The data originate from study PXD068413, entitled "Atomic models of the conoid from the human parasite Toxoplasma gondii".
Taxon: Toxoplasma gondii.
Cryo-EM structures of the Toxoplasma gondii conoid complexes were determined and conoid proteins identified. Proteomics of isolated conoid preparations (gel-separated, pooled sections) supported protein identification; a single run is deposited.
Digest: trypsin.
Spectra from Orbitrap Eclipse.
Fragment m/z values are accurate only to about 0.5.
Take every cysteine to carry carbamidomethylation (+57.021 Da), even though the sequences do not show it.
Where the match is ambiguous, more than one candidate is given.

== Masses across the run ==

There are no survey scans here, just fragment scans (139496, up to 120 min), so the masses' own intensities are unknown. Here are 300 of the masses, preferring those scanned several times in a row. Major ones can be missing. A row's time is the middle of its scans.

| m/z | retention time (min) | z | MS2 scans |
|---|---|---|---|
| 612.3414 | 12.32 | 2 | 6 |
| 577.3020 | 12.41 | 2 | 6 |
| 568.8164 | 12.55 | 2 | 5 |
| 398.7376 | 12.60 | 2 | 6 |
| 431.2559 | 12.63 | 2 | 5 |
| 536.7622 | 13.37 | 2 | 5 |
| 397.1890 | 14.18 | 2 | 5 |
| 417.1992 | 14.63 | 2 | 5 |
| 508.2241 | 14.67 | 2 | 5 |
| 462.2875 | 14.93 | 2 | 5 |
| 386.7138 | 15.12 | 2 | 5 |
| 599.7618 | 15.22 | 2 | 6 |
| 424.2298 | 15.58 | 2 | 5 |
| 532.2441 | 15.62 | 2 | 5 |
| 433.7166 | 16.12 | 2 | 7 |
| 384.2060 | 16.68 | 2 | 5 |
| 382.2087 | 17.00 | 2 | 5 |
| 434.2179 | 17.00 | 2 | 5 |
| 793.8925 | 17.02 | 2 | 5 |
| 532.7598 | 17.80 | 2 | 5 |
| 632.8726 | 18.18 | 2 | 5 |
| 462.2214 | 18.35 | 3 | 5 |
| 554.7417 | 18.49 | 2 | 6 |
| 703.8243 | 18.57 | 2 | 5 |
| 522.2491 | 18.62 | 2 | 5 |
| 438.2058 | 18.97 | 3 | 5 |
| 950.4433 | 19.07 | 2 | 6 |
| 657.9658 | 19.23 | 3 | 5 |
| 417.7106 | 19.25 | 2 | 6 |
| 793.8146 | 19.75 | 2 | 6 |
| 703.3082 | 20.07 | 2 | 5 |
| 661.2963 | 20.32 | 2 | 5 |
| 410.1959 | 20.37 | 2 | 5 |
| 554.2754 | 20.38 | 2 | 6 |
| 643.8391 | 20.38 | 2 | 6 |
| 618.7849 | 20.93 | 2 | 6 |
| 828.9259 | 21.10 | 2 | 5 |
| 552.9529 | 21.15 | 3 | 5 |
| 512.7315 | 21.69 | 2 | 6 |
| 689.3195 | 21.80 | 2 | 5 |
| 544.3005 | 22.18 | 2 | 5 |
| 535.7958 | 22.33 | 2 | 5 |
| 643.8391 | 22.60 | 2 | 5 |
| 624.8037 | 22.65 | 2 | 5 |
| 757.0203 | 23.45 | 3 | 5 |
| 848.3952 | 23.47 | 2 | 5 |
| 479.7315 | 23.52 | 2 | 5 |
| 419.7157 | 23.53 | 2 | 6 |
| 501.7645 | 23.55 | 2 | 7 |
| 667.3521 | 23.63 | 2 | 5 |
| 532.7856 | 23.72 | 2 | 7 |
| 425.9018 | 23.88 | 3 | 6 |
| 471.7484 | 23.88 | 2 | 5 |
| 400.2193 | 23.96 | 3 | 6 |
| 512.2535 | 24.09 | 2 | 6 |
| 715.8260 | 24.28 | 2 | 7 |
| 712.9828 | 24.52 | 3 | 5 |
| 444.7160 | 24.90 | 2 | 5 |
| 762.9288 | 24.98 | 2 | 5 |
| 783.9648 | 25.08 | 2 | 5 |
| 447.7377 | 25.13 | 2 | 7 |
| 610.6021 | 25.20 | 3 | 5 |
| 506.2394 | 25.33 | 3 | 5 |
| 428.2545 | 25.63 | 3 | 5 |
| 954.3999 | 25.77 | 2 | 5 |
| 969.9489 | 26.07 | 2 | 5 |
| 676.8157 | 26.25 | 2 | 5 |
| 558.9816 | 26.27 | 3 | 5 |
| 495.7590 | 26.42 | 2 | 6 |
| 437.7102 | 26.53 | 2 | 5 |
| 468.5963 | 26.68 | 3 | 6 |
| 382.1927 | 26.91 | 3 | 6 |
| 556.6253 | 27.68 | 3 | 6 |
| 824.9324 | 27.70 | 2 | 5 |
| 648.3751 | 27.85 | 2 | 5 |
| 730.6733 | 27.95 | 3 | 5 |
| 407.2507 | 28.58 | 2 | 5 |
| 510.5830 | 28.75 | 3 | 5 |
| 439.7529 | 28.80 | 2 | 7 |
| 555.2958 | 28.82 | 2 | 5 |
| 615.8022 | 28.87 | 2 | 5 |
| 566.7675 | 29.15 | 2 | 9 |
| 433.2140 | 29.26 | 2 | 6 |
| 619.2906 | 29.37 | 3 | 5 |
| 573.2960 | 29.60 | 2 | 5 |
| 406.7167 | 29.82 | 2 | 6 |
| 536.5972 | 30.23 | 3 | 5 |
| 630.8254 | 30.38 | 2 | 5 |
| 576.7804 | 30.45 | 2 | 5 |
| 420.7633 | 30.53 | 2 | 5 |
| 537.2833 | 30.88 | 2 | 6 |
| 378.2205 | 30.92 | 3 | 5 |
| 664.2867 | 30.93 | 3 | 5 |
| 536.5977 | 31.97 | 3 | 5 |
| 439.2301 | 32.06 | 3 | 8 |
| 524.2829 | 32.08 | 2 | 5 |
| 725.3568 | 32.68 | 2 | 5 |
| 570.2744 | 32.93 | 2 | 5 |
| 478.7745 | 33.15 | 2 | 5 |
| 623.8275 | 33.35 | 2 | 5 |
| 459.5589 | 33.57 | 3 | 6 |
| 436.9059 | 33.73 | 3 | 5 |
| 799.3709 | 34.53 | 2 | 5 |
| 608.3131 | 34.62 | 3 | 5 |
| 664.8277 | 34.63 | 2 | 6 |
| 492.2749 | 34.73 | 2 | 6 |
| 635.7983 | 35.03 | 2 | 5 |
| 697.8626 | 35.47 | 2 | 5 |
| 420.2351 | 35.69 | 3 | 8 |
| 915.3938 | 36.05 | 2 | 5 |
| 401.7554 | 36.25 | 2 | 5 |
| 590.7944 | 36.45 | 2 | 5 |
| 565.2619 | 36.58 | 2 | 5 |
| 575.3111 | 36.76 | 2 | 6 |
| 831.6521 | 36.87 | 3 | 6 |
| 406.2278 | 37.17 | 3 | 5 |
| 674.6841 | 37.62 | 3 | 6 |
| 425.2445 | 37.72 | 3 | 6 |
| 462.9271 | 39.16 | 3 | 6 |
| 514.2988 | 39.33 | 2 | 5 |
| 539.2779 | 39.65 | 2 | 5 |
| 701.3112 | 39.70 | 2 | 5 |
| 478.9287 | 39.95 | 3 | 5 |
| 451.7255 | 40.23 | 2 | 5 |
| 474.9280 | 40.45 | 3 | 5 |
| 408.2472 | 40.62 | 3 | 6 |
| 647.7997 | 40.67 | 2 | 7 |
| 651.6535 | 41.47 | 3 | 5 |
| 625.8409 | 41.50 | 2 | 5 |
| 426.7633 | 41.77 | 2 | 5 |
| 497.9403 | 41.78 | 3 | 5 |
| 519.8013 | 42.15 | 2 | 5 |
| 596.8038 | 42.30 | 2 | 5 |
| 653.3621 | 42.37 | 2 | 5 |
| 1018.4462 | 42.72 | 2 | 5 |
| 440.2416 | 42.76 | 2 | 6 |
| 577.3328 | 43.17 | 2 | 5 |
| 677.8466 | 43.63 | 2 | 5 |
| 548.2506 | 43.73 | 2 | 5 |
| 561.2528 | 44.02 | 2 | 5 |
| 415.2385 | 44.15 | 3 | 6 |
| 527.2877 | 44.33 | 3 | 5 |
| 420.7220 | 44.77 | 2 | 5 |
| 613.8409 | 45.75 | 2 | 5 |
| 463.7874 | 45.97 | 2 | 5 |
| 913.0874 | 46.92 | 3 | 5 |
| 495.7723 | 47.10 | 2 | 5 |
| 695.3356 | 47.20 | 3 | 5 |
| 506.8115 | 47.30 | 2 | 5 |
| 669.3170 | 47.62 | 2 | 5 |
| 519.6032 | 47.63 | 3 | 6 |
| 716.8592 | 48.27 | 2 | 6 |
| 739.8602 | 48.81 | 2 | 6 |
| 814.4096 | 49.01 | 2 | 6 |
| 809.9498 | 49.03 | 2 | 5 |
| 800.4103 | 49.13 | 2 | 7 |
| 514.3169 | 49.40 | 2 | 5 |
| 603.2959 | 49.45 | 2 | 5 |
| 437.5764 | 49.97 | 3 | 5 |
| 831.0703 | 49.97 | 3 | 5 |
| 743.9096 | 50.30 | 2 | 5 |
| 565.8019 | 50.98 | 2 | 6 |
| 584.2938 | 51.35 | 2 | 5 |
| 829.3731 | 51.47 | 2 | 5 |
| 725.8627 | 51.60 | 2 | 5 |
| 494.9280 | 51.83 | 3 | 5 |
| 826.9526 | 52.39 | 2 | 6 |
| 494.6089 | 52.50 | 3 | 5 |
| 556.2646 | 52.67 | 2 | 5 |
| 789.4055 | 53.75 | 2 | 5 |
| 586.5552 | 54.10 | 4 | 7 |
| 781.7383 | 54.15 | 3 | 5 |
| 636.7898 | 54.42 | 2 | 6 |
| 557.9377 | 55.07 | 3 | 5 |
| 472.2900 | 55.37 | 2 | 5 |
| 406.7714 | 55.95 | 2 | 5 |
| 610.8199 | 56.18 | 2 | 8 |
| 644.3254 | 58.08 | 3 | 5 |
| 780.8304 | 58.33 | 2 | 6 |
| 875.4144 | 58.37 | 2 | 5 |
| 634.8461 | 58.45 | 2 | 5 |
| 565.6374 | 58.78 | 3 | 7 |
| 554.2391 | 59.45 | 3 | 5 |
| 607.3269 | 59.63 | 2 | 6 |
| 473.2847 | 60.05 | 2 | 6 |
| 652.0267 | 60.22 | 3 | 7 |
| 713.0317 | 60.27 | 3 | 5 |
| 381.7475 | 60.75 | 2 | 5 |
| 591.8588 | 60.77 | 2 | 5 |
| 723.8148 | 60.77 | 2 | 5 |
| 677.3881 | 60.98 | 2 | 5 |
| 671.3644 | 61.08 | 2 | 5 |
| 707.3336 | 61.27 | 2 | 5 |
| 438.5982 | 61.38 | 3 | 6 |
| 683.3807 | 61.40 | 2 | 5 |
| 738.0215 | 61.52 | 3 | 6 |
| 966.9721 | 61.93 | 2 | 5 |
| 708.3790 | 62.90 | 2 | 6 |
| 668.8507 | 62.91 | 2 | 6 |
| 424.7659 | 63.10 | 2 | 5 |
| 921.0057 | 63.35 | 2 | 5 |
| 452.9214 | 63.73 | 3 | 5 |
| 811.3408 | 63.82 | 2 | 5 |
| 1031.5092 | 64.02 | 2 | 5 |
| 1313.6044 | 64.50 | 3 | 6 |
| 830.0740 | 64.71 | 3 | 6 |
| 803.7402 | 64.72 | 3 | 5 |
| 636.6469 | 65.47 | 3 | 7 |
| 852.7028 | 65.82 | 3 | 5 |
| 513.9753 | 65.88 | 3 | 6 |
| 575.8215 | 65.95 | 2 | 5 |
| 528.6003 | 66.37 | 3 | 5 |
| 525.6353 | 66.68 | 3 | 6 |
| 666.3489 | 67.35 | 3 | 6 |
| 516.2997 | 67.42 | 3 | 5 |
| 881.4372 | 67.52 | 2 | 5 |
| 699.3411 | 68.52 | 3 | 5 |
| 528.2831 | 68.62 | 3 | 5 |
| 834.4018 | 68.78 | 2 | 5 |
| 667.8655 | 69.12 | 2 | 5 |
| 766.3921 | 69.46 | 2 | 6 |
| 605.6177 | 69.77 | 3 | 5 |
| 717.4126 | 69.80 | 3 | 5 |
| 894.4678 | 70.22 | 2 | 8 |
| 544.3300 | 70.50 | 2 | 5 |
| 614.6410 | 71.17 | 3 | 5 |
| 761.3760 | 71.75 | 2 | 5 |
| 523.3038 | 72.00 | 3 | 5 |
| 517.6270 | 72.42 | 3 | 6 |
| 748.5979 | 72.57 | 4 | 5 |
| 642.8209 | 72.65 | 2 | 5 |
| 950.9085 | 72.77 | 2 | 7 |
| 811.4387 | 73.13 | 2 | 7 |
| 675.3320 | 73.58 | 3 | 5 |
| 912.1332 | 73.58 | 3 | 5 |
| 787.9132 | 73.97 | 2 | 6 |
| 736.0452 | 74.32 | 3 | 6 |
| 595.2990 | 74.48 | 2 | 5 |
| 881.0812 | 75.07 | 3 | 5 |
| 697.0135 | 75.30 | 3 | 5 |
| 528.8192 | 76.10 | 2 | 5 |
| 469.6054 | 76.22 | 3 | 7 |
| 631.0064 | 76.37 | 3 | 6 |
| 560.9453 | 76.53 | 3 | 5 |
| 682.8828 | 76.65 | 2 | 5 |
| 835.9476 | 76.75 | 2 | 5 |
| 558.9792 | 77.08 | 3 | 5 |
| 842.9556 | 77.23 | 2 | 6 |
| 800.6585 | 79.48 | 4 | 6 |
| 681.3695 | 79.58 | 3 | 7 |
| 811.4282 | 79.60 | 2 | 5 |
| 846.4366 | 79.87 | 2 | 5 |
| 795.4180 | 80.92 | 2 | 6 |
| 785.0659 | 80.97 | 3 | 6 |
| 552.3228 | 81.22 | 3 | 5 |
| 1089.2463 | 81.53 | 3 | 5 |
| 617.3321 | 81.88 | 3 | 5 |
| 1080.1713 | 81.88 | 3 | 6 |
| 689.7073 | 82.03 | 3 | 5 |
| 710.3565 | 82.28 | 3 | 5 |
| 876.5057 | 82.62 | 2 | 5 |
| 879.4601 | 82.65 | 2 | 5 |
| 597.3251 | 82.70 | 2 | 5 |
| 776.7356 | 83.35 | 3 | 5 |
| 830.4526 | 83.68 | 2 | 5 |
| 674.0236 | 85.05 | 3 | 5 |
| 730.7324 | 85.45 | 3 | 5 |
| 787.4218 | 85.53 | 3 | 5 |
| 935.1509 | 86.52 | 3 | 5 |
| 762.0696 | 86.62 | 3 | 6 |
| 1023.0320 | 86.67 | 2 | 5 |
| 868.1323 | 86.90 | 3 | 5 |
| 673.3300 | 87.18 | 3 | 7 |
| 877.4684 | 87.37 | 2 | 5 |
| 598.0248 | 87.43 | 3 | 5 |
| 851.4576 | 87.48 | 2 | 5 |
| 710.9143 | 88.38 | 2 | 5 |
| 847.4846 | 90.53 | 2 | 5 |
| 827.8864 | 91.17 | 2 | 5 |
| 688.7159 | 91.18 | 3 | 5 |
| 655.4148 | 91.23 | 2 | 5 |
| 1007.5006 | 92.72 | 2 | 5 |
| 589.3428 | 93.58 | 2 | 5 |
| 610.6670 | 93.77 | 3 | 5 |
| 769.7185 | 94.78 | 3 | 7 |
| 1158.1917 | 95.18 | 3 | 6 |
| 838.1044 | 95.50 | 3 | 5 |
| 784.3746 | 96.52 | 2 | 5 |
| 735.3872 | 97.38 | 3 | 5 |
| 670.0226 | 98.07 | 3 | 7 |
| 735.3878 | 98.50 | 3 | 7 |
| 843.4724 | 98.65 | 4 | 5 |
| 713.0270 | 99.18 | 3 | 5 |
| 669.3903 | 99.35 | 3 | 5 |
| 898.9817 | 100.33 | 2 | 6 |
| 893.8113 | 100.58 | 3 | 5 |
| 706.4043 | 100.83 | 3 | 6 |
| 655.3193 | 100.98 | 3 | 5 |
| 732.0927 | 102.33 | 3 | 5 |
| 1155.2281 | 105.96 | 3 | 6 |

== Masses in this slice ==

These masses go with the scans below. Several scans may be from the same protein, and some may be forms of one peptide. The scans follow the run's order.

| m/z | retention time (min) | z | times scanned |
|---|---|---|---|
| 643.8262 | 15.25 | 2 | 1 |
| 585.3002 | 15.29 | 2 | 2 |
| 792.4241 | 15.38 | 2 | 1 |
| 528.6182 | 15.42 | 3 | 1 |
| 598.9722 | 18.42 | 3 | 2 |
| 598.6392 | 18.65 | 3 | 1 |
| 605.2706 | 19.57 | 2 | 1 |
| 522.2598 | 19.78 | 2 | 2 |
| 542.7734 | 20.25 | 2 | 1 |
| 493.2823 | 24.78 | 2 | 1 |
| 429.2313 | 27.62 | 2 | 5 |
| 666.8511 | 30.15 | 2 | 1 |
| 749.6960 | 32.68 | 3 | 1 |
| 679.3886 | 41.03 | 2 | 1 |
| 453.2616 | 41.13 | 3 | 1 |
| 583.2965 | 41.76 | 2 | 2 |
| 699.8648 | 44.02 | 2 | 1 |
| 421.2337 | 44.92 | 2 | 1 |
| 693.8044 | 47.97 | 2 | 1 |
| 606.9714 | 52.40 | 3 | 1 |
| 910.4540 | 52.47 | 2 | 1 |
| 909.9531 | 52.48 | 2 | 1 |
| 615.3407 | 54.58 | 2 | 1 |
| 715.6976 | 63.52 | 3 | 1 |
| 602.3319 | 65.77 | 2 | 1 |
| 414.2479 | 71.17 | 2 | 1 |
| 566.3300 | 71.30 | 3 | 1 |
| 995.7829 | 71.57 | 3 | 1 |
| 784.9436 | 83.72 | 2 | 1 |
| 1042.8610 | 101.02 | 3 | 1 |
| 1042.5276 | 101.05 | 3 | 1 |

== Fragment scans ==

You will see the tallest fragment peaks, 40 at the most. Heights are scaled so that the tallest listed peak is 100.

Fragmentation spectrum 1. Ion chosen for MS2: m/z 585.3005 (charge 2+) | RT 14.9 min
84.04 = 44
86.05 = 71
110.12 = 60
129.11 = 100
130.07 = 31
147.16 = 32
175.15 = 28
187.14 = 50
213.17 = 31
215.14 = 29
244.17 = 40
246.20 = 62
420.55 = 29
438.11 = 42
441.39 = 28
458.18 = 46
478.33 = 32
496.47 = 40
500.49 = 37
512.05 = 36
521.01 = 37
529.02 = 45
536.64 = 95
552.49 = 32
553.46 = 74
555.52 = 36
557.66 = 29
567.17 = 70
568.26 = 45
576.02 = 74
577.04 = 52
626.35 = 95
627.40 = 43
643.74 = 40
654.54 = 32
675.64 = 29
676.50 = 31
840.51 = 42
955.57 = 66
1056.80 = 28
Assigned peaks:
- y1 +R, 175.15
- y2 +A, 246.20
- y4 +LH, 496.47
- y5 +G, 553.46
- y6 +T, 654.54
- y8 +GE, 840.51
- y8++, 420.55
- y9 +D, 955.57
- y10++ +T, 529.02
- b2 +IT, 215.14
- a2, 187.14
- y9++ or y4-H2O, 478.33
- imm. H, 110.12
Proposed peptide: ITDGETGLHAR (99%)
Protein: diacylglycerol kinase (ATP) (TGME49_259830, A0A125YS22)

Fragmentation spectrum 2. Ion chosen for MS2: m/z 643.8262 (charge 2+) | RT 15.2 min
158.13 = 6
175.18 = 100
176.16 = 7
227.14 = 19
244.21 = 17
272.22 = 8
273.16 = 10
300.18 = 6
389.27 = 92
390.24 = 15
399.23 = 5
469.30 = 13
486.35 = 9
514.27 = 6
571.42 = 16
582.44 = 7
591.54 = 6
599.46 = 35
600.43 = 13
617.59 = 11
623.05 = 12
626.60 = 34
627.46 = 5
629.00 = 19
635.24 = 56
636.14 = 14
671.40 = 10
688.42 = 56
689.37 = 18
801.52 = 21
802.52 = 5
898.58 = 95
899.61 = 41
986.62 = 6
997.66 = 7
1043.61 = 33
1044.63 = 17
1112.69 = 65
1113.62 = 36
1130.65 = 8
Assigned peaks:
- y1 +R, 175.18
- y3 +VD, 389.27
- y6 +PSD, 688.42
- y7 +L, 801.52
- y9 +GQ, 986.62
- y10 +G, 1043.61
- b2 +SR, 244.21
- b5 +GGQ, 486.35
- b6 +L, 599.46
- b6++, 300.18
- b9 +PSD, 898.58
- b10 +V, 997.66
- b11 +D, 1112.69
- y1-NH3, 158.13
- y2-H2O, 272.22
- y6-NH3, 671.40
- b2-NH3, 227.14
- b5-NH3, 469.30
- b6-NH3, 582.44
- a6, 571.42
- a3 or y2-NH3, 273.16
- p-H2O++, 635.24
- y3 M+1, 390.24
- y6 M+1, 689.37
- y7 M+1, 802.52
- b9 M+1, 899.61
- y10 M+1, 1044.63
- b11 M+1, 1113.62
Proposed peptide: SRGGQLPSDVDR (99%)
Protein: Transmembrane protein (TGME49_226500, S8G606)

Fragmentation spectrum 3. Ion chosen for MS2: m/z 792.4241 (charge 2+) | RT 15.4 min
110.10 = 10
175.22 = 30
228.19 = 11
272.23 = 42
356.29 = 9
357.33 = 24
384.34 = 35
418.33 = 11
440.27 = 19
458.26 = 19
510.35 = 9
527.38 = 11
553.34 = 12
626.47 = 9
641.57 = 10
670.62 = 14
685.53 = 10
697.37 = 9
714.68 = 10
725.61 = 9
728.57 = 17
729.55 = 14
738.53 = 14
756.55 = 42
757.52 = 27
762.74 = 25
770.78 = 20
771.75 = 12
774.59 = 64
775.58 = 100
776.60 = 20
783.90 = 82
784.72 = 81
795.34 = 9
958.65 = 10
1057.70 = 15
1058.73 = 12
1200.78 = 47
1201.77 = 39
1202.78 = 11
Assigned peaks:
- y1 +R, 175.22
- y4 +HSQ, 527.38
- y5 +V, 626.47
- y6 +V, 725.61
- y10, 1200.78
- b2 +VQ, 228.19
- b3 +R, 384.34
- b8, 958.65
- b9 +V, 1057.70
- b11++ +HS, 641.57
- y4-NH3, 510.35
- a3, 356.29
- p-H2O++, 783.90
- imm. H, 110.10
- b9 M+1, 1058.73
- y10 M+1, 1201.77
Proposed peptide: VQRPTNYVVHSQR (99%)
Protein: Uncharacterized protein (TGME49_291650, S8G8L9)

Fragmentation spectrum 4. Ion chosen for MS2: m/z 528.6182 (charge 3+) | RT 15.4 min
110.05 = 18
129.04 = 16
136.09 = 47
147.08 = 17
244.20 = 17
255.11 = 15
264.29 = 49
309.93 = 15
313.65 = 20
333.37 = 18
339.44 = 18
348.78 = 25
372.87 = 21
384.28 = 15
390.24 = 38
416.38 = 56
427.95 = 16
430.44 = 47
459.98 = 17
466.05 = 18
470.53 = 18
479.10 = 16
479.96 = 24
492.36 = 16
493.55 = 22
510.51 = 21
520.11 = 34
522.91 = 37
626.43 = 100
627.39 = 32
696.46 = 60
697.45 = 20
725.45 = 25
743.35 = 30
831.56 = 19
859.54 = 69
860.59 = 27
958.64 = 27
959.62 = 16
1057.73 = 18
Same neutral mass as scan 3, in a different charge state and at about the same time. Recurring here: that scan's b3, b8, b9, y5 and y6.
Assigned peaks:
- y3 +SQR, 390.24
- y4++ +H, 264.29
- y5 +V, 626.43
- y5++, 313.65
- y6 +V, 725.45
- y12++, 743.35
- b3 +VQR, 384.28
- b6 +PTN, 696.46
- b6++, 348.78
- b7 +Y, 859.54
- b7++, 430.44
- b8 +V, 958.64
- b8++, 479.96
- b9 +V, 1057.73
- p-H2O+++, 522.91
- imm. H, 110.05
- imm. Y, 136.09
- y5 M+1, 627.39
- b6 M+1, 697.45
- b7 M+1, 860.59
- b8 M+1, 959.62
Proposed peptide: VQRPTNYVVHSQR (99%)
Protein: Uncharacterized protein (TGME49_291650, S8G8L9)

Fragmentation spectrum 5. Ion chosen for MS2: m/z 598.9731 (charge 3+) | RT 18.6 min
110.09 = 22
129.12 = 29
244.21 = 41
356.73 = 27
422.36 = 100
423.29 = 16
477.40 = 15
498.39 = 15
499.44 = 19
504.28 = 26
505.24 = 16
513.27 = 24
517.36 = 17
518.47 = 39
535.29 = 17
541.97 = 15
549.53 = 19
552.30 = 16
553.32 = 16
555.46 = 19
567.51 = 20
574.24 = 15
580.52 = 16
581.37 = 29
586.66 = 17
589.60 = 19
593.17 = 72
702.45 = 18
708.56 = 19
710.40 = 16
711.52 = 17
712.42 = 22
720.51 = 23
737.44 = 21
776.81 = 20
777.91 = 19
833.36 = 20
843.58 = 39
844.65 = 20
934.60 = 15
Assigned peaks:
- y4, 504.28
- y7 +PNK, 843.58
- y7++, 422.36
- y13++, 708.56
- y14++ +H, 776.81
- y14+++, 518.47
- y15++ +L, 833.36
- b7, 737.44
- b5-H2O, 535.29
- imm. H, 110.09
- y7 M+1, 844.65
Proposed peptide: QLHSSPSVDPNKKEDL isolated at M+1 (99%)
Protein: Homeodomain-like containing protein (TGME49_288990, S8F351)

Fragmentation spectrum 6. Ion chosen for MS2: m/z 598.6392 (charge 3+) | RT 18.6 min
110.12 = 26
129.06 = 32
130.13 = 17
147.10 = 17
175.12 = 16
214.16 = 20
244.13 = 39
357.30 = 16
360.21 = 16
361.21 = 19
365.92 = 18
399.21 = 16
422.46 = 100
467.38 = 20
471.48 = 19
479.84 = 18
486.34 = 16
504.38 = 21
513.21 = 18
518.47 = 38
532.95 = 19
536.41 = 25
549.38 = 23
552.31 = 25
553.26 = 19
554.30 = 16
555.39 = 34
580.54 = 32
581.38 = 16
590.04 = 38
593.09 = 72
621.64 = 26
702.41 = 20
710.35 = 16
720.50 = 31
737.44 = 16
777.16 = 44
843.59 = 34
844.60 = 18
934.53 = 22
Assigned peaks:
- y4, 504.38
- y7 +PNK, 843.59
- y7++, 422.46
- y8++ +D, 479.84
- y11++ +PSV, 621.64
- y14++ +HSS, 777.16
- y14+++, 518.47
- b7, 737.44
- b13++, 710.35
- b15+++ +ED, 555.39
- y4-H2O, 486.34
- b3-H2O, 361.21
- b5-NH3, 536.41
- b7-NH3, 720.50
- a2, 214.16
- p-H2O+++, 593.09
- imm. H, 110.12
- y7 M+1, 844.60
Proposed peptide: QLHSSPSVDPNKKEDL (99%)
Protein: Homeodomain-like containing protein (TGME49_288990, S8F351)

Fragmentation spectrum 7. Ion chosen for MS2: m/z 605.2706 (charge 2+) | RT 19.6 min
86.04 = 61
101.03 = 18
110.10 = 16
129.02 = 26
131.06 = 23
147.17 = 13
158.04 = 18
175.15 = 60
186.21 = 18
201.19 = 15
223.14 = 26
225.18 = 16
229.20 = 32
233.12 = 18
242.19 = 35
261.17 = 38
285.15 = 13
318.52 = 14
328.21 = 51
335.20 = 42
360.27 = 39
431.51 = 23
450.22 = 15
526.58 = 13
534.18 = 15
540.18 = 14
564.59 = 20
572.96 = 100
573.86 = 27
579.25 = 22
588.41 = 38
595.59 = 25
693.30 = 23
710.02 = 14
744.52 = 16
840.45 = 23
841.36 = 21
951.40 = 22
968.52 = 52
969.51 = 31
Assigned peaks:
- y1 +R, 175.15
- y2 +C, 335.20
- y3 +D, 450.22
- y4 +E, 579.25
- y5 +N, 693.30
- y6 +F, 840.45
- y7 +Q, 968.52
- b2 +LQ, 242.19
- y1-NH3, 158.04
- y7-NH3, 951.40
- b2-NH3, 225.18
- y7 M+1, 969.51
Proposed peptide: LQQFNEDCR (99%)
Protein: Uncharacterized protein (TGME49_291650, S8G8L9)

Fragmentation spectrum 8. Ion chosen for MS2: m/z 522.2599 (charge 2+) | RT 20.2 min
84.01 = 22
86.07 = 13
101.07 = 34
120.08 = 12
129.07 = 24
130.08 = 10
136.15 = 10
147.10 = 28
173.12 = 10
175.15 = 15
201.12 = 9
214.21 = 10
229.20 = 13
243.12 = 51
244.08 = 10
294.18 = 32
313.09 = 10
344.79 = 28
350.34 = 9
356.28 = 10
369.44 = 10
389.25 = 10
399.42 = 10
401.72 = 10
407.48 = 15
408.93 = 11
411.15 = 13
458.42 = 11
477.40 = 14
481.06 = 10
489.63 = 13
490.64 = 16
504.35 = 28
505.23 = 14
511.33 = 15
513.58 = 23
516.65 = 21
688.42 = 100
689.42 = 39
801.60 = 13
Against scan 2, the neutral mass is about 243.13 Da lighter. Shared peaks include scan 2's y1, y3, y6 and y7. Shifted by that mass: scan 2's b5 to 243.12 (b3 here), b6 to 356.28 (b4 here).
Assigned peaks:
- y1 +R, 175.15
- y3 +VD, 389.25
- y4 +D, 504.35
- y6 +PS, 688.42
- y6++, 344.79
- y7 +L, 801.60
- b3 +GGQ, 243.12
- b4 +L, 356.28
- p-H2O++, 513.58
- imm. L/I, 86.07
- y6 M+1, 689.42
Proposed peptide: GGQLPSDVDR (99%)
Protein: Transmembrane protein (TGME49_226500, S8G606)

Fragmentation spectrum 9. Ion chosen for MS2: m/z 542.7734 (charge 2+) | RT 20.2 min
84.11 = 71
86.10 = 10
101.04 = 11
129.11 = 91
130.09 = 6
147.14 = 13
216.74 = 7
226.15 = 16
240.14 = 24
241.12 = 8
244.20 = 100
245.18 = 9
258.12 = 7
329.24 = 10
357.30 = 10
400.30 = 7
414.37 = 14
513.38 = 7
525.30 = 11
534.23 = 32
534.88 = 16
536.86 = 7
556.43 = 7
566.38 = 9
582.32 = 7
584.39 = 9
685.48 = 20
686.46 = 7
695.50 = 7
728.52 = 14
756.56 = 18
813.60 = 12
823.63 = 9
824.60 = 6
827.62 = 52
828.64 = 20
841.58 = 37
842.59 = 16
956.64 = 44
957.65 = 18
Assigned peaks:
- y5++, 244.20
- y8 +GPD, 756.56
- y9 +A, 827.62
- y9++, 414.37
- y10 +E, 956.64
- b2 +KE, 258.12
- b3 +A, 329.24
- b7, 695.50
- y6-H2O, 584.39
- b2-H2O, 240.14
- p-H2O++, 534.23
- y9 M+1, 828.64
- y10 M+1, 957.65
Proposed peptide: KEAGPDPASGR (85%); else ENLGAAQEPR (10%)
The fragments do not clearly separate these candidates.

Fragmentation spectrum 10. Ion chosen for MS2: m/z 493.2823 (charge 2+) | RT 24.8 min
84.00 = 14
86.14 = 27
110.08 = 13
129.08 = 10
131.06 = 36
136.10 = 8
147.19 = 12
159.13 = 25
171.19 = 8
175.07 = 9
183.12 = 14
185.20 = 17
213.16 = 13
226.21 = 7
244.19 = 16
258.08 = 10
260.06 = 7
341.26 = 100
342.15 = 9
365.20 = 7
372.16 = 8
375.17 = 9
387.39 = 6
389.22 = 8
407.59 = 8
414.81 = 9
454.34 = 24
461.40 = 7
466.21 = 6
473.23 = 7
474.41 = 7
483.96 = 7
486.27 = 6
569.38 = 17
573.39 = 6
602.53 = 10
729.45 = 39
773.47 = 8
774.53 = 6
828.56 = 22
Assigned peaks:
- y1 +K, 147.19
- y3 +VE, 375.17
- y5 +PT, 573.39
- y7 +EA, 773.47
- y7++, 387.39
- b2 +LV, 213.16
- y1-H2O, 129.08
- y2-H2O, 258.08
- a2, 185.20
Proposed peptide: LVEAPTVEK (95%)
Protein: diacylglycerol kinase (ATP) (TGME49_259830, A0A125YS22)

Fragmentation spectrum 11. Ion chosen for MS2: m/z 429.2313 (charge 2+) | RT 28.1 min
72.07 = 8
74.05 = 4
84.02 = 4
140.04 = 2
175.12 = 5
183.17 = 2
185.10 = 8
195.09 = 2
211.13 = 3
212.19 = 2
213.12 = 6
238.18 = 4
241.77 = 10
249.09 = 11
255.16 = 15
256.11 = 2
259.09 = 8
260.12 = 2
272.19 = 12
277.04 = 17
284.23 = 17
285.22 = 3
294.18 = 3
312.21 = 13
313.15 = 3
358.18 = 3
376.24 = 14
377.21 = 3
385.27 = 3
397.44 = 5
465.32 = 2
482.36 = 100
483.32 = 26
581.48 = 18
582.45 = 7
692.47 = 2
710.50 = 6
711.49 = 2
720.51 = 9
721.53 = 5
Assigned peaks:
- y1 +R, 175.12
- y2 +P, 272.19
- y3 +L, 385.27
- y4 +P, 482.36
- y4++, 241.77
- y5 +V, 581.48
- y6 +E, 710.50
- b2 +M[+15.9949]E, 277.04
- b3 +V, 376.24
- y2-NH3, 255.16
- y4-NH3, 465.32
- y6-H2O, 692.47
- b2-H2O, 259.09
- b3-H2O, 358.18
- a2, 249.09
- imm. V, 72.07
- b3 M+1, 377.21
- y4 M+1, 483.32
- y5 M+1, 582.45
- y6 M+1, 711.49
Proposed peptide: M[+15.9949]EVPLPR (99%)
Protein: Transmembrane protein (TGME49_226500, S8G606)

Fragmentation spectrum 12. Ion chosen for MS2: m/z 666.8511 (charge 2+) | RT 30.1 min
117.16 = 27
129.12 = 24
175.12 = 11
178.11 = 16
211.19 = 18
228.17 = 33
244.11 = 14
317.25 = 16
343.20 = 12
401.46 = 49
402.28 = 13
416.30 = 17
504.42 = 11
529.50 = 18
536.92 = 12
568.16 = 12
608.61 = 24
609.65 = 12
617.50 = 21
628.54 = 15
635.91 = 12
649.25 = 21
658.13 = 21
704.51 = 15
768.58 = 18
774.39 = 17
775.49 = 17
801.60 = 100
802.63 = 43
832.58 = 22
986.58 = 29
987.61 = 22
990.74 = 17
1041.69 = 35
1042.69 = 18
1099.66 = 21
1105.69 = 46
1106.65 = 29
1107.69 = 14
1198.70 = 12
Assigned peaks:
- y1 +R, 175.12
- y3 +AA, 317.25
- y4 +V, 416.30
- y5 +I, 529.50
- y6 +V, 628.54
- y7 +M[+15.9949], 775.49
- y8 +G, 832.58
- y10 +GT, 990.74
- y11 +D, 1105.69
- y12++ +Q, 617.50
- b2 +VQ, 228.17
- b3 +D, 343.20
- y12-H2O++, 608.61
- b2-NH3, 211.19
- p-H2O++, 658.13
- y11 M+1, 1106.65
Proposed peptide: VQDGTGM[+15.9949]VIVAAR (99%)
Protein: DNA-directed RNA polymerase II RPB7 (POLR2G, S8F4S5)

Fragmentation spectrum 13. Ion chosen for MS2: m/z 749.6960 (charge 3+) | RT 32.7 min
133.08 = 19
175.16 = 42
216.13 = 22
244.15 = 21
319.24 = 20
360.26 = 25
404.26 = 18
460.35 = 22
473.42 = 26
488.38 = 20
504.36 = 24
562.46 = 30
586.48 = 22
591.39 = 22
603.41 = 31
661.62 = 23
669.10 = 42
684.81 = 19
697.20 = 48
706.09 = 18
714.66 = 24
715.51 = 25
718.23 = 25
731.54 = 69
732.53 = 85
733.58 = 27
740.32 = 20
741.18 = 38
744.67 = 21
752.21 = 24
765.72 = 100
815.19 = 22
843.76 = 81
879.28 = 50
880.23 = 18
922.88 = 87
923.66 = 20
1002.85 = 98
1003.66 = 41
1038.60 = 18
Assigned peaks:
- y1 +R, 175.16
- y11++, 661.62
- y12++ +A, 697.20
- y13++ +H, 765.72
- y14++ +V, 815.19
- y15++ +G, 843.76
- y16++ +A, 879.28
- y16+++, 586.48
- y17++ +S, 922.88
- y18++ +C, 1002.85
- y18+++, 669.10
- b2 +NE, 244.15
- b3 +C, 404.26
- b7, 718.23
- b14++, 731.54
- a2, 216.13
Proposed peptide: NECSAGVHAGRPQPTFYTVR (99%)
Protein: Uncharacterized protein (TGME49_291650, S8G8L9)

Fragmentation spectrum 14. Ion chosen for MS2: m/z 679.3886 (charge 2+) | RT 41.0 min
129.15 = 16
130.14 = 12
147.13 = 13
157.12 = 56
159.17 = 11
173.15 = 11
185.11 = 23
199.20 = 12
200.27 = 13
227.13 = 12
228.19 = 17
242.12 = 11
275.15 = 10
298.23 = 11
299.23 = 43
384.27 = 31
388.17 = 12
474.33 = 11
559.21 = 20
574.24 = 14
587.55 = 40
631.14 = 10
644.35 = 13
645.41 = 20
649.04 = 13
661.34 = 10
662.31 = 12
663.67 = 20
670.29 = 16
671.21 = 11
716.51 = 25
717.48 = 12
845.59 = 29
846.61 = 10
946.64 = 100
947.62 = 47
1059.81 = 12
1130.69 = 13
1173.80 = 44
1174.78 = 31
Assigned peaks:
- y1 +K, 147.13
- y2 +K, 275.15
- y3 +I, 388.17
- y5 +AD, 574.24
- y6 +A, 645.41
- y7 +A, 716.51
- y8 +E, 845.59
- y9 +T, 946.64
- y10 +I, 1059.81
- y11++ +G, 559.21
- y12 +G, 1173.80
- y12++, 587.55
- b2 +AL, 185.11
- b3 +G, 242.12
- b4 +G, 299.23
- y1-H2O, 129.15
- a2, 157.12
- a5, 384.27
- p-H2O++, 670.29
- y7 M+1, 717.48
- y8 M+1, 846.61
- y9 M+1, 947.62
- y12 M+1, 1174.78
Proposed peptide: ALGGITEAAADIKK (99%)
Protein: Uncharacterized protein (TGME49_291650, S8G8L9)

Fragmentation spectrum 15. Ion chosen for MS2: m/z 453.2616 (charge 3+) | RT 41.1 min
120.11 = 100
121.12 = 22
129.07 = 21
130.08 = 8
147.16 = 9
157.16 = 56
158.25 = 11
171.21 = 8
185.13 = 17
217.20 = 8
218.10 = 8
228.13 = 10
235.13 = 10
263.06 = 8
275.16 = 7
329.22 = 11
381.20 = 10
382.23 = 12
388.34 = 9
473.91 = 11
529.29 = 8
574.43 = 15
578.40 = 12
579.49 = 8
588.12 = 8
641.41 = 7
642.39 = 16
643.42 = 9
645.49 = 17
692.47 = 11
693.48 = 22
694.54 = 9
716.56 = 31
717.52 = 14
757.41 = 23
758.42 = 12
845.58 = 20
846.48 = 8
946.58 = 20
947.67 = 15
Same neutral mass as scan 14, in a different charge state and at about the same time. Shared peaks include that scan's y1, y2, y3, y5, y6, y7, y8 and y9.
Assigned peaks:
- y1 +K, 147.16
- y2 +K, 275.16
- y3 +I, 388.34
- y5 +AD, 574.43
- y6 +A, 645.49
- y7 +A, 716.56
- y8 +E, 845.58
- y9 +T, 946.58
- y9++, 473.91
- b2 +AL, 185.13
- b7, 642.39
- y12-H2O++, 578.40
- a2, 157.16
- y7 M+1, 717.52
- y8 M+1, 846.48
- y9 M+1, 947.67
Proposed peptide: ALGGITEAAADIKK (99%)
Protein: Uncharacterized protein (TGME49_291650, S8G8L9)

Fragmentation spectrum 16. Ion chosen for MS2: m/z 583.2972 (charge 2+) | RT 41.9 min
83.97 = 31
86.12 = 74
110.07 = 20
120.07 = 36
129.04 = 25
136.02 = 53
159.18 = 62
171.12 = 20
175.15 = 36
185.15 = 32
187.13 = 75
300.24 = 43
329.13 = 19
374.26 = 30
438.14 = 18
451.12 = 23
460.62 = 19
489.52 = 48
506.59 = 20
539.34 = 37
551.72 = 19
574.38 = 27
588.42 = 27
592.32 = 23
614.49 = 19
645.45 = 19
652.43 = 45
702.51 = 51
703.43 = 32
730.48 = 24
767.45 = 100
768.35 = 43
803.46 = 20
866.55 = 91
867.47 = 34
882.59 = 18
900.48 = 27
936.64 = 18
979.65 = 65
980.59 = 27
Assigned peaks:
- y1 +R, 175.15
- y4 +AAG, 374.26
- y5 +D, 489.52
- y6 +Y, 652.43
- y7 +D, 767.45
- y8 +V, 866.55
- y9 +L, 979.65
- b2 +SV, 187.13
- b3 +L, 300.24
- a2, 159.18
- p-H2O++, 574.38
- imm. L/I, 86.12
- imm. Y, 136.02
- y7 M+1, 768.35
- y8 M+1, 867.47
- y9 M+1, 980.59
Proposed peptide: SVLVDYDAAGR (99%)
Protein: diacylglycerol kinase (ATP) (TGME49_259830, A0A125YS22)

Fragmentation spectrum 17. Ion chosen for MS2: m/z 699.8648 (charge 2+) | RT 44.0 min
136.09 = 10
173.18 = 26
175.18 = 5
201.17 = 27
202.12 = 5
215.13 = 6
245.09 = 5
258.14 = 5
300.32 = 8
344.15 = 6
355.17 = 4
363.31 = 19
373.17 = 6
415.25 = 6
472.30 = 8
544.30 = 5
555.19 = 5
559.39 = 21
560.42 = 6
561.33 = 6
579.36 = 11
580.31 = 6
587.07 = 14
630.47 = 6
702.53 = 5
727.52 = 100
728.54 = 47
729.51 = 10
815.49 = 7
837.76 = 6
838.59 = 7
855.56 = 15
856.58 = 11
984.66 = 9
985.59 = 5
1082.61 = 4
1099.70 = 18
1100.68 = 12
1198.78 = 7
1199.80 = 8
Assigned peaks:
- y1 +R, 175.18
- y5, 559.39
- y6 +A, 630.47
- y7 +P, 727.52
- y8 +Q, 855.56
- y9 +E, 984.66
- y10 +D, 1099.70
- y11 +V, 1198.78
- b2 +SI, 201.17
- b3 +V, 300.32
- b4 +D, 415.25
- b5 +E, 544.30
- y8-NH3, 838.59
- y10-NH3, 1082.61
- a2, 173.18
- y5 M+1, 560.42
- y7 M+1, 728.54
- y9 M+1, 985.59
- y10 M+1, 1100.68
Proposed peptide: SIVDEQPAPSLSR (99%)
Protein: Uncharacterized protein (TGME49_291650, S8G8L9)

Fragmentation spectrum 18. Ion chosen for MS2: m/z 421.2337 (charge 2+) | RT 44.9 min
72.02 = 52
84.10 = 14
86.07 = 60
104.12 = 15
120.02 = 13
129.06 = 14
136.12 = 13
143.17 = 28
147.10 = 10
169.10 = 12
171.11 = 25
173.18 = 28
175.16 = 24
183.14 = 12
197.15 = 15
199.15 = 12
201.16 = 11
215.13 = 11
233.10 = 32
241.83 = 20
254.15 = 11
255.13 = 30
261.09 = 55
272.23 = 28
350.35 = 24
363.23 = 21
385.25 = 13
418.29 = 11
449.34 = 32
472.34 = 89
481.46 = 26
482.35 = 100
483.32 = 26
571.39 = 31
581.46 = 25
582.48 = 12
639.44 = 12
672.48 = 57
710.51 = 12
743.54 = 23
Relative to scan 11, this peptide measures about 16.00 Da lighter. The peaks in common include scan 11's y1, y2, y3, y4, y4++, y5 and y6. Shifted by that mass: scan 11's b2 to 261.09.
Assigned peaks:
- y1 +R, 175.16
- y2 +P, 272.23
- y3 +L, 385.25
- y4 +P, 482.35
- y4++, 241.83
- y5 +V, 581.46
- y6 +E, 710.51
- b2 +ME, 261.09
- y2-H2O, 254.15
- a2, 233.10
- imm. V, 72.02
- imm. L/I, 86.07
- y4 M+1, 483.32
- y5 M+1, 582.48
Proposed peptide: MEVPLPR (99%)
Protein: Transmembrane protein (TGME49_226500, S8G606)

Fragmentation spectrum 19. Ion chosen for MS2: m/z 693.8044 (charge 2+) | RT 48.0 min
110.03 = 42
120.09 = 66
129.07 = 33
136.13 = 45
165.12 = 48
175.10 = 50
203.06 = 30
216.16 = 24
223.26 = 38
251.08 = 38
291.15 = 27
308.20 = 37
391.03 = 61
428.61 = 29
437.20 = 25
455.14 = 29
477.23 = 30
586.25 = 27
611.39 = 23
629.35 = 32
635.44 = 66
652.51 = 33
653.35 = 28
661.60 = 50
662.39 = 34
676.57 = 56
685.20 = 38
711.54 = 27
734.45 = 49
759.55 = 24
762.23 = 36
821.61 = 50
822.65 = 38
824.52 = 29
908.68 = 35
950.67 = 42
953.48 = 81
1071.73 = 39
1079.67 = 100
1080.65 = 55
Assigned peaks:
- y1 +R, 175.10
- y5, 635.44
- y6 +V, 734.45
- y7 +S, 821.61
- y8 +E, 950.67
- y9 +E, 1079.67
- b2 +FC, 308.20
- b3 +E, 437.20
- y10-H2O++, 611.39
- b2-NH3, 291.15
- p-H2O++, 685.20
- y9 M+1, 1080.65
Proposed peptide: FCEESVMISER (99%)
Protein: Transmembrane protein (TGME49_226500, S8G606)

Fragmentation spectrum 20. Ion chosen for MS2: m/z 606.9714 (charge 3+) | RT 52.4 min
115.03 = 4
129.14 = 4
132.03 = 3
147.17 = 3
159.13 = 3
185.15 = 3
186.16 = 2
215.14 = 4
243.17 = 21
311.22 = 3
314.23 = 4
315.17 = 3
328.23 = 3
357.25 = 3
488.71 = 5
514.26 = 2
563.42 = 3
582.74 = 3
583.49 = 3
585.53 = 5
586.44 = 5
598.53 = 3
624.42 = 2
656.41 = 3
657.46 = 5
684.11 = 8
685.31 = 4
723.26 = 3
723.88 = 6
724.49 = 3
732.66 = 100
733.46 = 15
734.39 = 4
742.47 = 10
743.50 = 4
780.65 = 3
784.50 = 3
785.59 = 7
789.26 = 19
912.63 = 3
Assigned peaks:
- y1 +K, 147.17
- y5, 624.42
- y12++, 684.11
- y13++ +P, 732.66
- y14++ +L, 789.26
- b2 +GG, 115.03
- b3 +Q, 243.17
- b12++, 598.53
- y1-H2O, 129.14
- a3, 215.14
Proposed peptide: GGQLPSDVDRGLFNSEK (90%)
Protein: Transmembrane protein (TGME49_226500, S8G606)

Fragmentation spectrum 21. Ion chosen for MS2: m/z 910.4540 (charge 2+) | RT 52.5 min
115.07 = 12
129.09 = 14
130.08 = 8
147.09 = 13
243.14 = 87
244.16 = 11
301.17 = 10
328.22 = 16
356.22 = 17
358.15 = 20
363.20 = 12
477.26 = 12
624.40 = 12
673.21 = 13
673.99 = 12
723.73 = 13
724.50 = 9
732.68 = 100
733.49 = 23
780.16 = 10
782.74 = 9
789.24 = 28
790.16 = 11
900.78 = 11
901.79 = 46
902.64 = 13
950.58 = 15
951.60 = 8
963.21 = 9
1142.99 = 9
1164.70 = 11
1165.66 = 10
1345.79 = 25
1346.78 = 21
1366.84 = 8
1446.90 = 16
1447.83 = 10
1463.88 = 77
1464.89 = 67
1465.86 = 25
Assigned peaks:
- y1 +K, 147.09
- y3 +SE, 363.20
- y4 +N, 477.26
- y5 +F, 624.40
- y8 +RGL, 950.58
- y10 +VD, 1164.70
- y12 +SD, 1366.84
- y13 +P, 1463.88
- y13++, 732.68
- y14++ +L, 789.24
- b2 +GG, 115.07
- b3 +Q, 243.14
- b4 +L, 356.22
- y1-H2O, 129.09
- y14-H2O++, 780.16
- a4, 328.22
- p-H2O++, 900.78
- p-NH3++, 901.79
- y8 M+1, 951.60
- y13 M+1, 1464.89
Proposed peptide: GGQLPSDVDRGLFNSEK isolated at M+1 (99%)
Protein: Transmembrane protein (TGME49_226500, S8G606)

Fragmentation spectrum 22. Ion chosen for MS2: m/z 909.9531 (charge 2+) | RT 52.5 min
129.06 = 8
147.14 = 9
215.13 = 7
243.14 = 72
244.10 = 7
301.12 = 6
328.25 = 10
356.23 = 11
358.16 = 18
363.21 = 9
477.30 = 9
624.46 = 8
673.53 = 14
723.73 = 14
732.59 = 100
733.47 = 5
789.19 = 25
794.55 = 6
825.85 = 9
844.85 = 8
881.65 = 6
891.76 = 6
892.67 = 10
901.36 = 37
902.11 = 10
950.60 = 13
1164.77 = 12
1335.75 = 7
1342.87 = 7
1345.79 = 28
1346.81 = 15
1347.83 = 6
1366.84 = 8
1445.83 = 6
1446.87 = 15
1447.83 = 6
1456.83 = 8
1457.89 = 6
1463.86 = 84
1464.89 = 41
Same neutral mass as scan 20, at another charge and at about the same time. The peaks in common include that scan's b3, y1, y5, y13++ and y14++.
Assigned peaks:
- y1 +K, 147.14
- y3 +SE, 363.21
- y4 +N, 477.30
- y5 +F, 624.46
- y7 +GL, 794.55
- y8 +R, 950.60
- y10 +VD, 1164.77
- y12 +SD, 1366.84
- y13 +P, 1463.86
- y13++, 732.59
- y14++ +L, 789.19
- y16++ +GQ, 881.65
- b3 +GGQ, 243.14
- b4 +L, 356.23
- b13, 1342.87
- b14 +N, 1456.83
- y13-H2O, 1445.83
- a3, 215.13
- a4, 328.25
- p-H2O++, 901.36
- b14 M+1, 1457.89
- y13 M+1, 1464.89
Proposed peptide: GGQLPSDVDRGLFNSEK (99%)
Protein: Transmembrane protein (TGME49_226500, S8G606)

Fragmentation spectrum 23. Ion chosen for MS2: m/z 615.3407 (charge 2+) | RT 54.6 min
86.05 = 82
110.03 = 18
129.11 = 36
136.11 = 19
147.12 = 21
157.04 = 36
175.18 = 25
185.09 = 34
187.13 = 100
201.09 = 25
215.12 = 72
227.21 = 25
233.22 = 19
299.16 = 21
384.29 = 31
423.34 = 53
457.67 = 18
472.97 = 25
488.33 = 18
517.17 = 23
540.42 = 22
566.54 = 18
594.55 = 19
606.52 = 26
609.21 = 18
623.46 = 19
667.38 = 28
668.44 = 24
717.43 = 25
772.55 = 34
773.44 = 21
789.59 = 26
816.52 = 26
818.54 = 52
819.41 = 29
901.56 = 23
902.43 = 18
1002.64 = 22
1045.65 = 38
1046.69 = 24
Against scan 14, the neutral mass is about 128.10 Da lighter. The peaks in common include scan 14's b2, b4 and y1. Shifted by that mass: that scan's y6 to 517.17 (y5 here), y8 to 717.43 (y7 here), y9 to 818.54 (y8 here), y12 to 1045.65 (y11 here).
Assigned peaks:
- y1 +K, 147.12
- y5, 517.17
- y7 +EA, 717.43
- y8 +T, 818.54
- y11 +GGI, 1045.65
- b2 +AL, 185.09
- b4 +GG, 299.16
- y1-H2O, 129.11
- a2, 157.04
- a5, 384.29
- p-H2O++, 606.52
- imm. L/I, 86.05
- y8 M+1, 819.41
- y11 M+1, 1046.69
Proposed peptide: ALGGITEAAADIK (99%)
Protein: Uncharacterized protein (TGME49_291650, S8G8L9)

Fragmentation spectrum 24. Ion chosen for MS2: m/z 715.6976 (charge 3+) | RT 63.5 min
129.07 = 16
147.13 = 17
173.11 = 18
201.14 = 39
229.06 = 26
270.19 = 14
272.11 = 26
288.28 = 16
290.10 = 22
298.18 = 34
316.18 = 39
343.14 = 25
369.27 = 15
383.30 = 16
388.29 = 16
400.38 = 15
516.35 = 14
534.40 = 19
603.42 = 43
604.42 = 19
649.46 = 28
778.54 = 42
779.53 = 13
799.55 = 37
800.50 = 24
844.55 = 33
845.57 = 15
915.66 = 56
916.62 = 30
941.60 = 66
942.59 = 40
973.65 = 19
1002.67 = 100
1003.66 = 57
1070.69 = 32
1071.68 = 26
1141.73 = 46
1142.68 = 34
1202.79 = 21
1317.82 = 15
Assigned peaks:
- y2 +PR, 272.11
- y3 +P, 369.27
- y7, 799.55
- y7++, 400.38
- b2 +LR, 270.19
- b9, 973.65
- b10 +P, 1070.69
- y7 M+1, 800.50
- b10 M+1, 1071.68
Proposed peptide: LREPPPPEGPFEPGFEPPR (90%)
Protein: Uncharacterized protein (TGME49_291650, S8G8L9)

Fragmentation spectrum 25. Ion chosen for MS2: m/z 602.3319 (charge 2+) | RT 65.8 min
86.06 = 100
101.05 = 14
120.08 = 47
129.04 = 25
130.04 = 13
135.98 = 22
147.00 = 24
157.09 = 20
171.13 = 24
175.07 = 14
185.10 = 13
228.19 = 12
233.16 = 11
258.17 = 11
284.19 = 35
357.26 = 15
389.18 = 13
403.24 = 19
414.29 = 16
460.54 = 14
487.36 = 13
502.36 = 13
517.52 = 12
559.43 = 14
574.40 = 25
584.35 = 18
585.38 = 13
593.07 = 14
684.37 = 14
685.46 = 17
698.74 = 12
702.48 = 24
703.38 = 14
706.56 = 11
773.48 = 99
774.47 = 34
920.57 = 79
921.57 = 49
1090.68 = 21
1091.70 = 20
Assigned peaks:
- y1 +K, 147.00
- y3 +PL, 357.26
- y4 +G, 414.29
- y5 +C, 574.40
- y6 +Q, 702.48
- y7 +A, 773.48
- y8 +F, 920.57
- y9++ +L, 517.52
- y10 +G, 1090.68
- b2 +LG, 171.13
- b3 +L, 284.19
- b5 +FA, 502.36
- y1-H2O, 129.04
- y6-NH3, 685.46
- a4, 403.24
- imm. F, 120.08
- y6 M+1, 703.38
- y7 M+1, 774.47
- y8 M+1, 921.57
Proposed peptide: LGLFAQCGPLK (99%)
Protein: DNA-directed RNA polymerase II RPB7 (POLR2G, S8F4S5)

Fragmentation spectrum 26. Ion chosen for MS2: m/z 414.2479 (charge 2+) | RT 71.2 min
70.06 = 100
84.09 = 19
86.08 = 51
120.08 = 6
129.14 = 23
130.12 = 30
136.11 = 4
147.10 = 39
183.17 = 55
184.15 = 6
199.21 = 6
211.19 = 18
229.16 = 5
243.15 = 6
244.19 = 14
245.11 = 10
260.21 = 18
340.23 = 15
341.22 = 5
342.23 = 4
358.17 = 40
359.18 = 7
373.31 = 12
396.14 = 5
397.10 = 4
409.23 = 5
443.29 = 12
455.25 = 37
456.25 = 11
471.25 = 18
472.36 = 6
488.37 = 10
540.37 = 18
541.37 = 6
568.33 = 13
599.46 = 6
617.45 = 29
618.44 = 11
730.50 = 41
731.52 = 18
Assigned peaks: none made
Proposed peptide: unidentified

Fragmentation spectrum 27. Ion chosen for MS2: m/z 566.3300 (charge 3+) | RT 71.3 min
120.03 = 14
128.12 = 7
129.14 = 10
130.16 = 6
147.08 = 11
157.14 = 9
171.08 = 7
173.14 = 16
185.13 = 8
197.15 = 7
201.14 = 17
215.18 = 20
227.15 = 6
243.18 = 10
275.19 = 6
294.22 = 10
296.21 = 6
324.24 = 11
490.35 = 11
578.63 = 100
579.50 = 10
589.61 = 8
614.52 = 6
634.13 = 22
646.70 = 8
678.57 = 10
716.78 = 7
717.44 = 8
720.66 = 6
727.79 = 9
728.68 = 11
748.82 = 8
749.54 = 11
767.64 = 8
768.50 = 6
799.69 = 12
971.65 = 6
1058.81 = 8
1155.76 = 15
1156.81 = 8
Assigned peaks:
- y1 +K, 147.08
- y2 +K, 275.19
- y5 +LLL, 614.52
- y8 +EDI, 971.65
- y9 +S, 1058.81
- y10 +P, 1155.76
- y10++, 578.63
- y12++ +AE, 678.57
- b2 +EL, 243.18
- y1-H2O, 129.14
- y11-H2O++, 634.13
- b3-H2O, 324.24
- a2, 215.18
- y6 or y13++, 727.79
- y10 M+1, 1156.81
Proposed peptide: ELVAEPSEDILLLKK (99%)
Protein: Uncharacterized protein (TGME49_291650, S8G8L9)

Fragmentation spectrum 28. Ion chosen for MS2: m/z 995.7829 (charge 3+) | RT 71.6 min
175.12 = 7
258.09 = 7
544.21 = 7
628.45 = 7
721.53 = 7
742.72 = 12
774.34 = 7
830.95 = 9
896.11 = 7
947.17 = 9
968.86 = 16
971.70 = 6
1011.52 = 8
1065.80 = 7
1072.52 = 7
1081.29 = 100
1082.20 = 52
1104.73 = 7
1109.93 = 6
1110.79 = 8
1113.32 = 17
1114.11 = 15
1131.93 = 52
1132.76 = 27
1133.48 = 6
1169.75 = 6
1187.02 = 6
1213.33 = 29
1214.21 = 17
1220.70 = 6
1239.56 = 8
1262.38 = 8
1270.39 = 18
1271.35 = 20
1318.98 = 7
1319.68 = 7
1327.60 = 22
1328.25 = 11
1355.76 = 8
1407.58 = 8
Assigned peaks: none made
Proposed peptide: none found

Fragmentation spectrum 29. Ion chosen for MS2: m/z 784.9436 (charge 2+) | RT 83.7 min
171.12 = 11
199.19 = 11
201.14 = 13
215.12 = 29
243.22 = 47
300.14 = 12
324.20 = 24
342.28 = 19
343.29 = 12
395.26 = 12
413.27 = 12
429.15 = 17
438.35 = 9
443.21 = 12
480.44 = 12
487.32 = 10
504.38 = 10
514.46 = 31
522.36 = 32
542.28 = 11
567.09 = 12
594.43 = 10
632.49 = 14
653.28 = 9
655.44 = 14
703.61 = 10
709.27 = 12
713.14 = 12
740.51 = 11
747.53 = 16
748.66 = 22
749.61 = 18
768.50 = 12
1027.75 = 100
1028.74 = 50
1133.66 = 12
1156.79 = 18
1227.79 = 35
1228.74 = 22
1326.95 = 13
Against scan 27, this peptide measures about 128.10 Da lighter. Shared peaks include that scan's b2. Shifted by that mass, divided by the ion's charge: that scan's y10 to 1027.75 (y9 here), y10++ to 514.46 (y9++ here).
Assigned peaks:
- y9, 1027.75
- y9++, 514.46
- y10 +E, 1156.79
- y11 +A, 1227.79
- y12 +V, 1326.95
- b2 +EL, 243.22
- b3 +V, 342.28
- b4 +A, 413.27
- b5 +E, 542.28
- b3-H2O, 324.20
- b4-H2O, 395.26
- a2, 215.12
- y9 M+1, 1028.74
- y11 M+1, 1228.74
Proposed peptide: ELVAEPSEDILLLK (90%)
Protein: Uncharacterized protein (TGME49_291650, S8G8L9)

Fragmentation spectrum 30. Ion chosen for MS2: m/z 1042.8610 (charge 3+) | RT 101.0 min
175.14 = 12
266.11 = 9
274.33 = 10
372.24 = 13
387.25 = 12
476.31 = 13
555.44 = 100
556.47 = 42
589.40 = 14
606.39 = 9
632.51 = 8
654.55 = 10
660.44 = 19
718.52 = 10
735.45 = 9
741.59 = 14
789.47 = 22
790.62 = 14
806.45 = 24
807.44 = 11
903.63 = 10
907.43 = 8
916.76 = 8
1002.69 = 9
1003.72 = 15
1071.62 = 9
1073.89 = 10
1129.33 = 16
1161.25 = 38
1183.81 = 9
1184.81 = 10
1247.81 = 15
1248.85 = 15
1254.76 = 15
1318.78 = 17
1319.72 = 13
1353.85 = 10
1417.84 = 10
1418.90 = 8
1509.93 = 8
Assigned peaks:
- y1 +R, 175.14
- y2 +V, 274.33
- y3 +L, 387.25
- y5 +PA, 555.44
- y6 +V, 654.55
- y7 +S, 741.59
- y9 +DM[+15.9949], 1003.72
- y11 +DE, 1247.81
- y12 +A, 1318.78
- y13 +V, 1417.84
- b3 +WNA, 372.24
- b5 +YA, 606.39
- b6 +E, 735.45
- b7 +A, 806.45
- b8 +P, 903.63
- b10 +PA, 1071.62
- b5-NH3, 589.40
- b7-NH3, 789.47
- y5 M+1, 556.47
- b7-NH3 M+1, 790.62
- b7 M+1, 807.44
- y12 M+1, 1319.72
- y13 M+1, 1418.90
Proposed peptide: WNAYAEAPPAPLLASGVVADEDM[+15.9949]SVPALVR isolated at M+1 (99%)
Protein: Uncharacterized protein (TGME49_291650, S8G8L9)

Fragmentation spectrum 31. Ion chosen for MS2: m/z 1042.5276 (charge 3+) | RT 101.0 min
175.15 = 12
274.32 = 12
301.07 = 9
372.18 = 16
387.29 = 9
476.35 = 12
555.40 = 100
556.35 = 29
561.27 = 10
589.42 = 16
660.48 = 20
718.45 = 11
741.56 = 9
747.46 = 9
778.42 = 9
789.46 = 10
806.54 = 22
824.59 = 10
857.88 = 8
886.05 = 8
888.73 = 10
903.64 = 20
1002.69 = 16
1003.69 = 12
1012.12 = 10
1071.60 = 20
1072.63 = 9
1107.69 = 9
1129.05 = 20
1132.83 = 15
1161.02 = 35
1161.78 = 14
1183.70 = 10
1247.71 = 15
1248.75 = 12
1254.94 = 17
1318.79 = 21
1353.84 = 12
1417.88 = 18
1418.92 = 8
Assigned peaks:
- y1 +R, 175.15
- y2 +V, 274.32
- y3 +L, 387.29
- y5 +PA, 555.40
- y7 +SV, 741.56
- y8 +M[+15.9949], 888.73
- y10 +ED, 1132.83
- y11 +D, 1247.71
- y12 +A, 1318.79
- y13 +V, 1417.88
- y23++, 1161.02
- b2 +WN, 301.07
- b3 +A, 372.18
- b7, 806.54
- b8 +P, 903.64
- b10 +PA, 1071.60
- b5-NH3, 589.42
- b6-NH3, 718.45
- b7-NH3, 789.46
- a7 or y15-H2O++, 778.42
- y5 M+1, 556.35
- b10 M+1, 1072.63
- y11 M+1, 1248.75
- y13 M+1, 1418.92
Proposed peptide: WNAYAEAPPAPLLASGVVADEDM[+15.9949]SVPALVR (99%)
Protein: Uncharacterized protein (TGME49_291650, S8G8L9)

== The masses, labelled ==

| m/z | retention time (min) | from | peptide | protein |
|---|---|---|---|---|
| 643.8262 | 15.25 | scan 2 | SRGGQLPSDVDR | Transmembrane protein (S8G606) |
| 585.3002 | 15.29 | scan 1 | ITDGETGLHAR | diacylglycerol kinase (ATP) (A0A125YS22) |
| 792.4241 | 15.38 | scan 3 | VQRPTNYVVHSQR | Uncharacterized protein (S8G8L9) |
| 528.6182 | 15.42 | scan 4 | VQRPTNYVVHSQR | Uncharacterized protein (S8G8L9) |
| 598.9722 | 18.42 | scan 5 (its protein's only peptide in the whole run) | QLHSSPSVDPNKKEDL isolated at M+1 | Homeodomain-like containing protein (S8F351) (rests on one peptide) |
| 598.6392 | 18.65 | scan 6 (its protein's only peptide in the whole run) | QLHSSPSVDPNKKEDL | Homeodomain-like containing protein (S8F351) (rests on one peptide) |
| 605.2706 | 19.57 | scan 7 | LQQFNEDCR | Uncharacterized protein (S8G8L9) |
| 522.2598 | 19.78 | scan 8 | GGQLPSDVDR | Transmembrane protein (S8G606) |
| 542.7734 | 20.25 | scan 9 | KEAGPDPASGR | - |
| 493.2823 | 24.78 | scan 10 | LVEAPTVEK | diacylglycerol kinase (ATP) (A0A125YS22) |
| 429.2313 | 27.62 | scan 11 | M[+15.9949]EVPLPR | Transmembrane protein (S8G606) |
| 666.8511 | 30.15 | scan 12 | VQDGTGM[+15.9949]VIVAAR | POLR2G |
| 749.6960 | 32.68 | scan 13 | NECSAGVHAGRPQPTFYTVR | Uncharacterized protein (S8G8L9) |
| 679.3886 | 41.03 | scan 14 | ALGGITEAAADIKK | Uncharacterized protein (S8G8L9) |
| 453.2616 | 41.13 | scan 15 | ALGGITEAAADIKK | Uncharacterized protein (S8G8L9) |
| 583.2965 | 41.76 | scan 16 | SVLVDYDAAGR | diacylglycerol kinase (ATP) (A0A125YS22) |
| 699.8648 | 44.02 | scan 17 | SIVDEQPAPSLSR | Uncharacterized protein (S8G8L9) |
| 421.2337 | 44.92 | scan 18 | MEVPLPR | Transmembrane protein (S8G606) |
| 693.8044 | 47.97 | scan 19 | FCEESVMISER | Transmembrane protein (S8G606) |
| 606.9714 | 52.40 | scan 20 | GGQLPSDVDRGLFNSEK | Transmembrane protein (S8G606) |
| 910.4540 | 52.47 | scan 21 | GGQLPSDVDRGLFNSEK isolated at M+1 | Transmembrane protein (S8G606) |
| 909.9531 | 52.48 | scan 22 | GGQLPSDVDRGLFNSEK | Transmembrane protein (S8G606) |
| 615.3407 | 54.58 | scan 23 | ALGGITEAAADIK | Uncharacterized protein (S8G8L9) |
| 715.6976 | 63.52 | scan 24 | LREPPPPEGPFEPGFEPPR | Uncharacterized protein (S8G8L9) |
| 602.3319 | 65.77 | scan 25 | LGLFAQCGPLK | POLR2G |
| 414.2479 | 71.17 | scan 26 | unassigned | - |
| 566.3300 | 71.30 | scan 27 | ELVAEPSEDILLLKK | Uncharacterized protein (S8G8L9) |
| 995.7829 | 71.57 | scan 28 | unassigned | - |
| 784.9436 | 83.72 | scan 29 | ELVAEPSEDILLLK | Uncharacterized protein (S8G8L9) |
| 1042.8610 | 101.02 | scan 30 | WNAYAEAPPAPLLASGVVADEDM[+15.9949]SVPALVR isolated at M+1 | Uncharacterized protein (S8G8L9) |
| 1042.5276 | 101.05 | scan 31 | WNAYAEAPPAPLLASGVVADEDM[+15.9949]SVPALVR | Uncharacterized protein (S8G8L9) |

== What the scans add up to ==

- Scans 1, 10 and 16: 3 peptides of diacylglycerol kinase (ATP) (TGME49_259830, A0A125YS22). These scans cover residues 134-142, 390-400 and 559-569 of its 628 residues.
- Scans 2, 8, 11, 18, 19, 20, 21 and 22: 5 peptides of Transmembrane protein (TGME49_226500, S8G606). These scans cover residues 9-15 and 60-89 of its 92 residues.
- Scans 3, 4, 7, 13, 14, 15, 17, 23, 24, 27, 29, 30 and 31: 10 peptides of Uncharacterized protein (TGME49_291650, S8G8L9). These scans cover residues 3-15, 22-51, 88-102, 108-116, 190-209, 241-259, 295-308 and 416-428 of its 437 residues.
- Scans 12 and 25: 2 peptides of DNA-directed RNA polymerase II RPB7 (POLR2G, S8F4S5). These scans cover residues 59-71 and 95-105 of its 207 residues.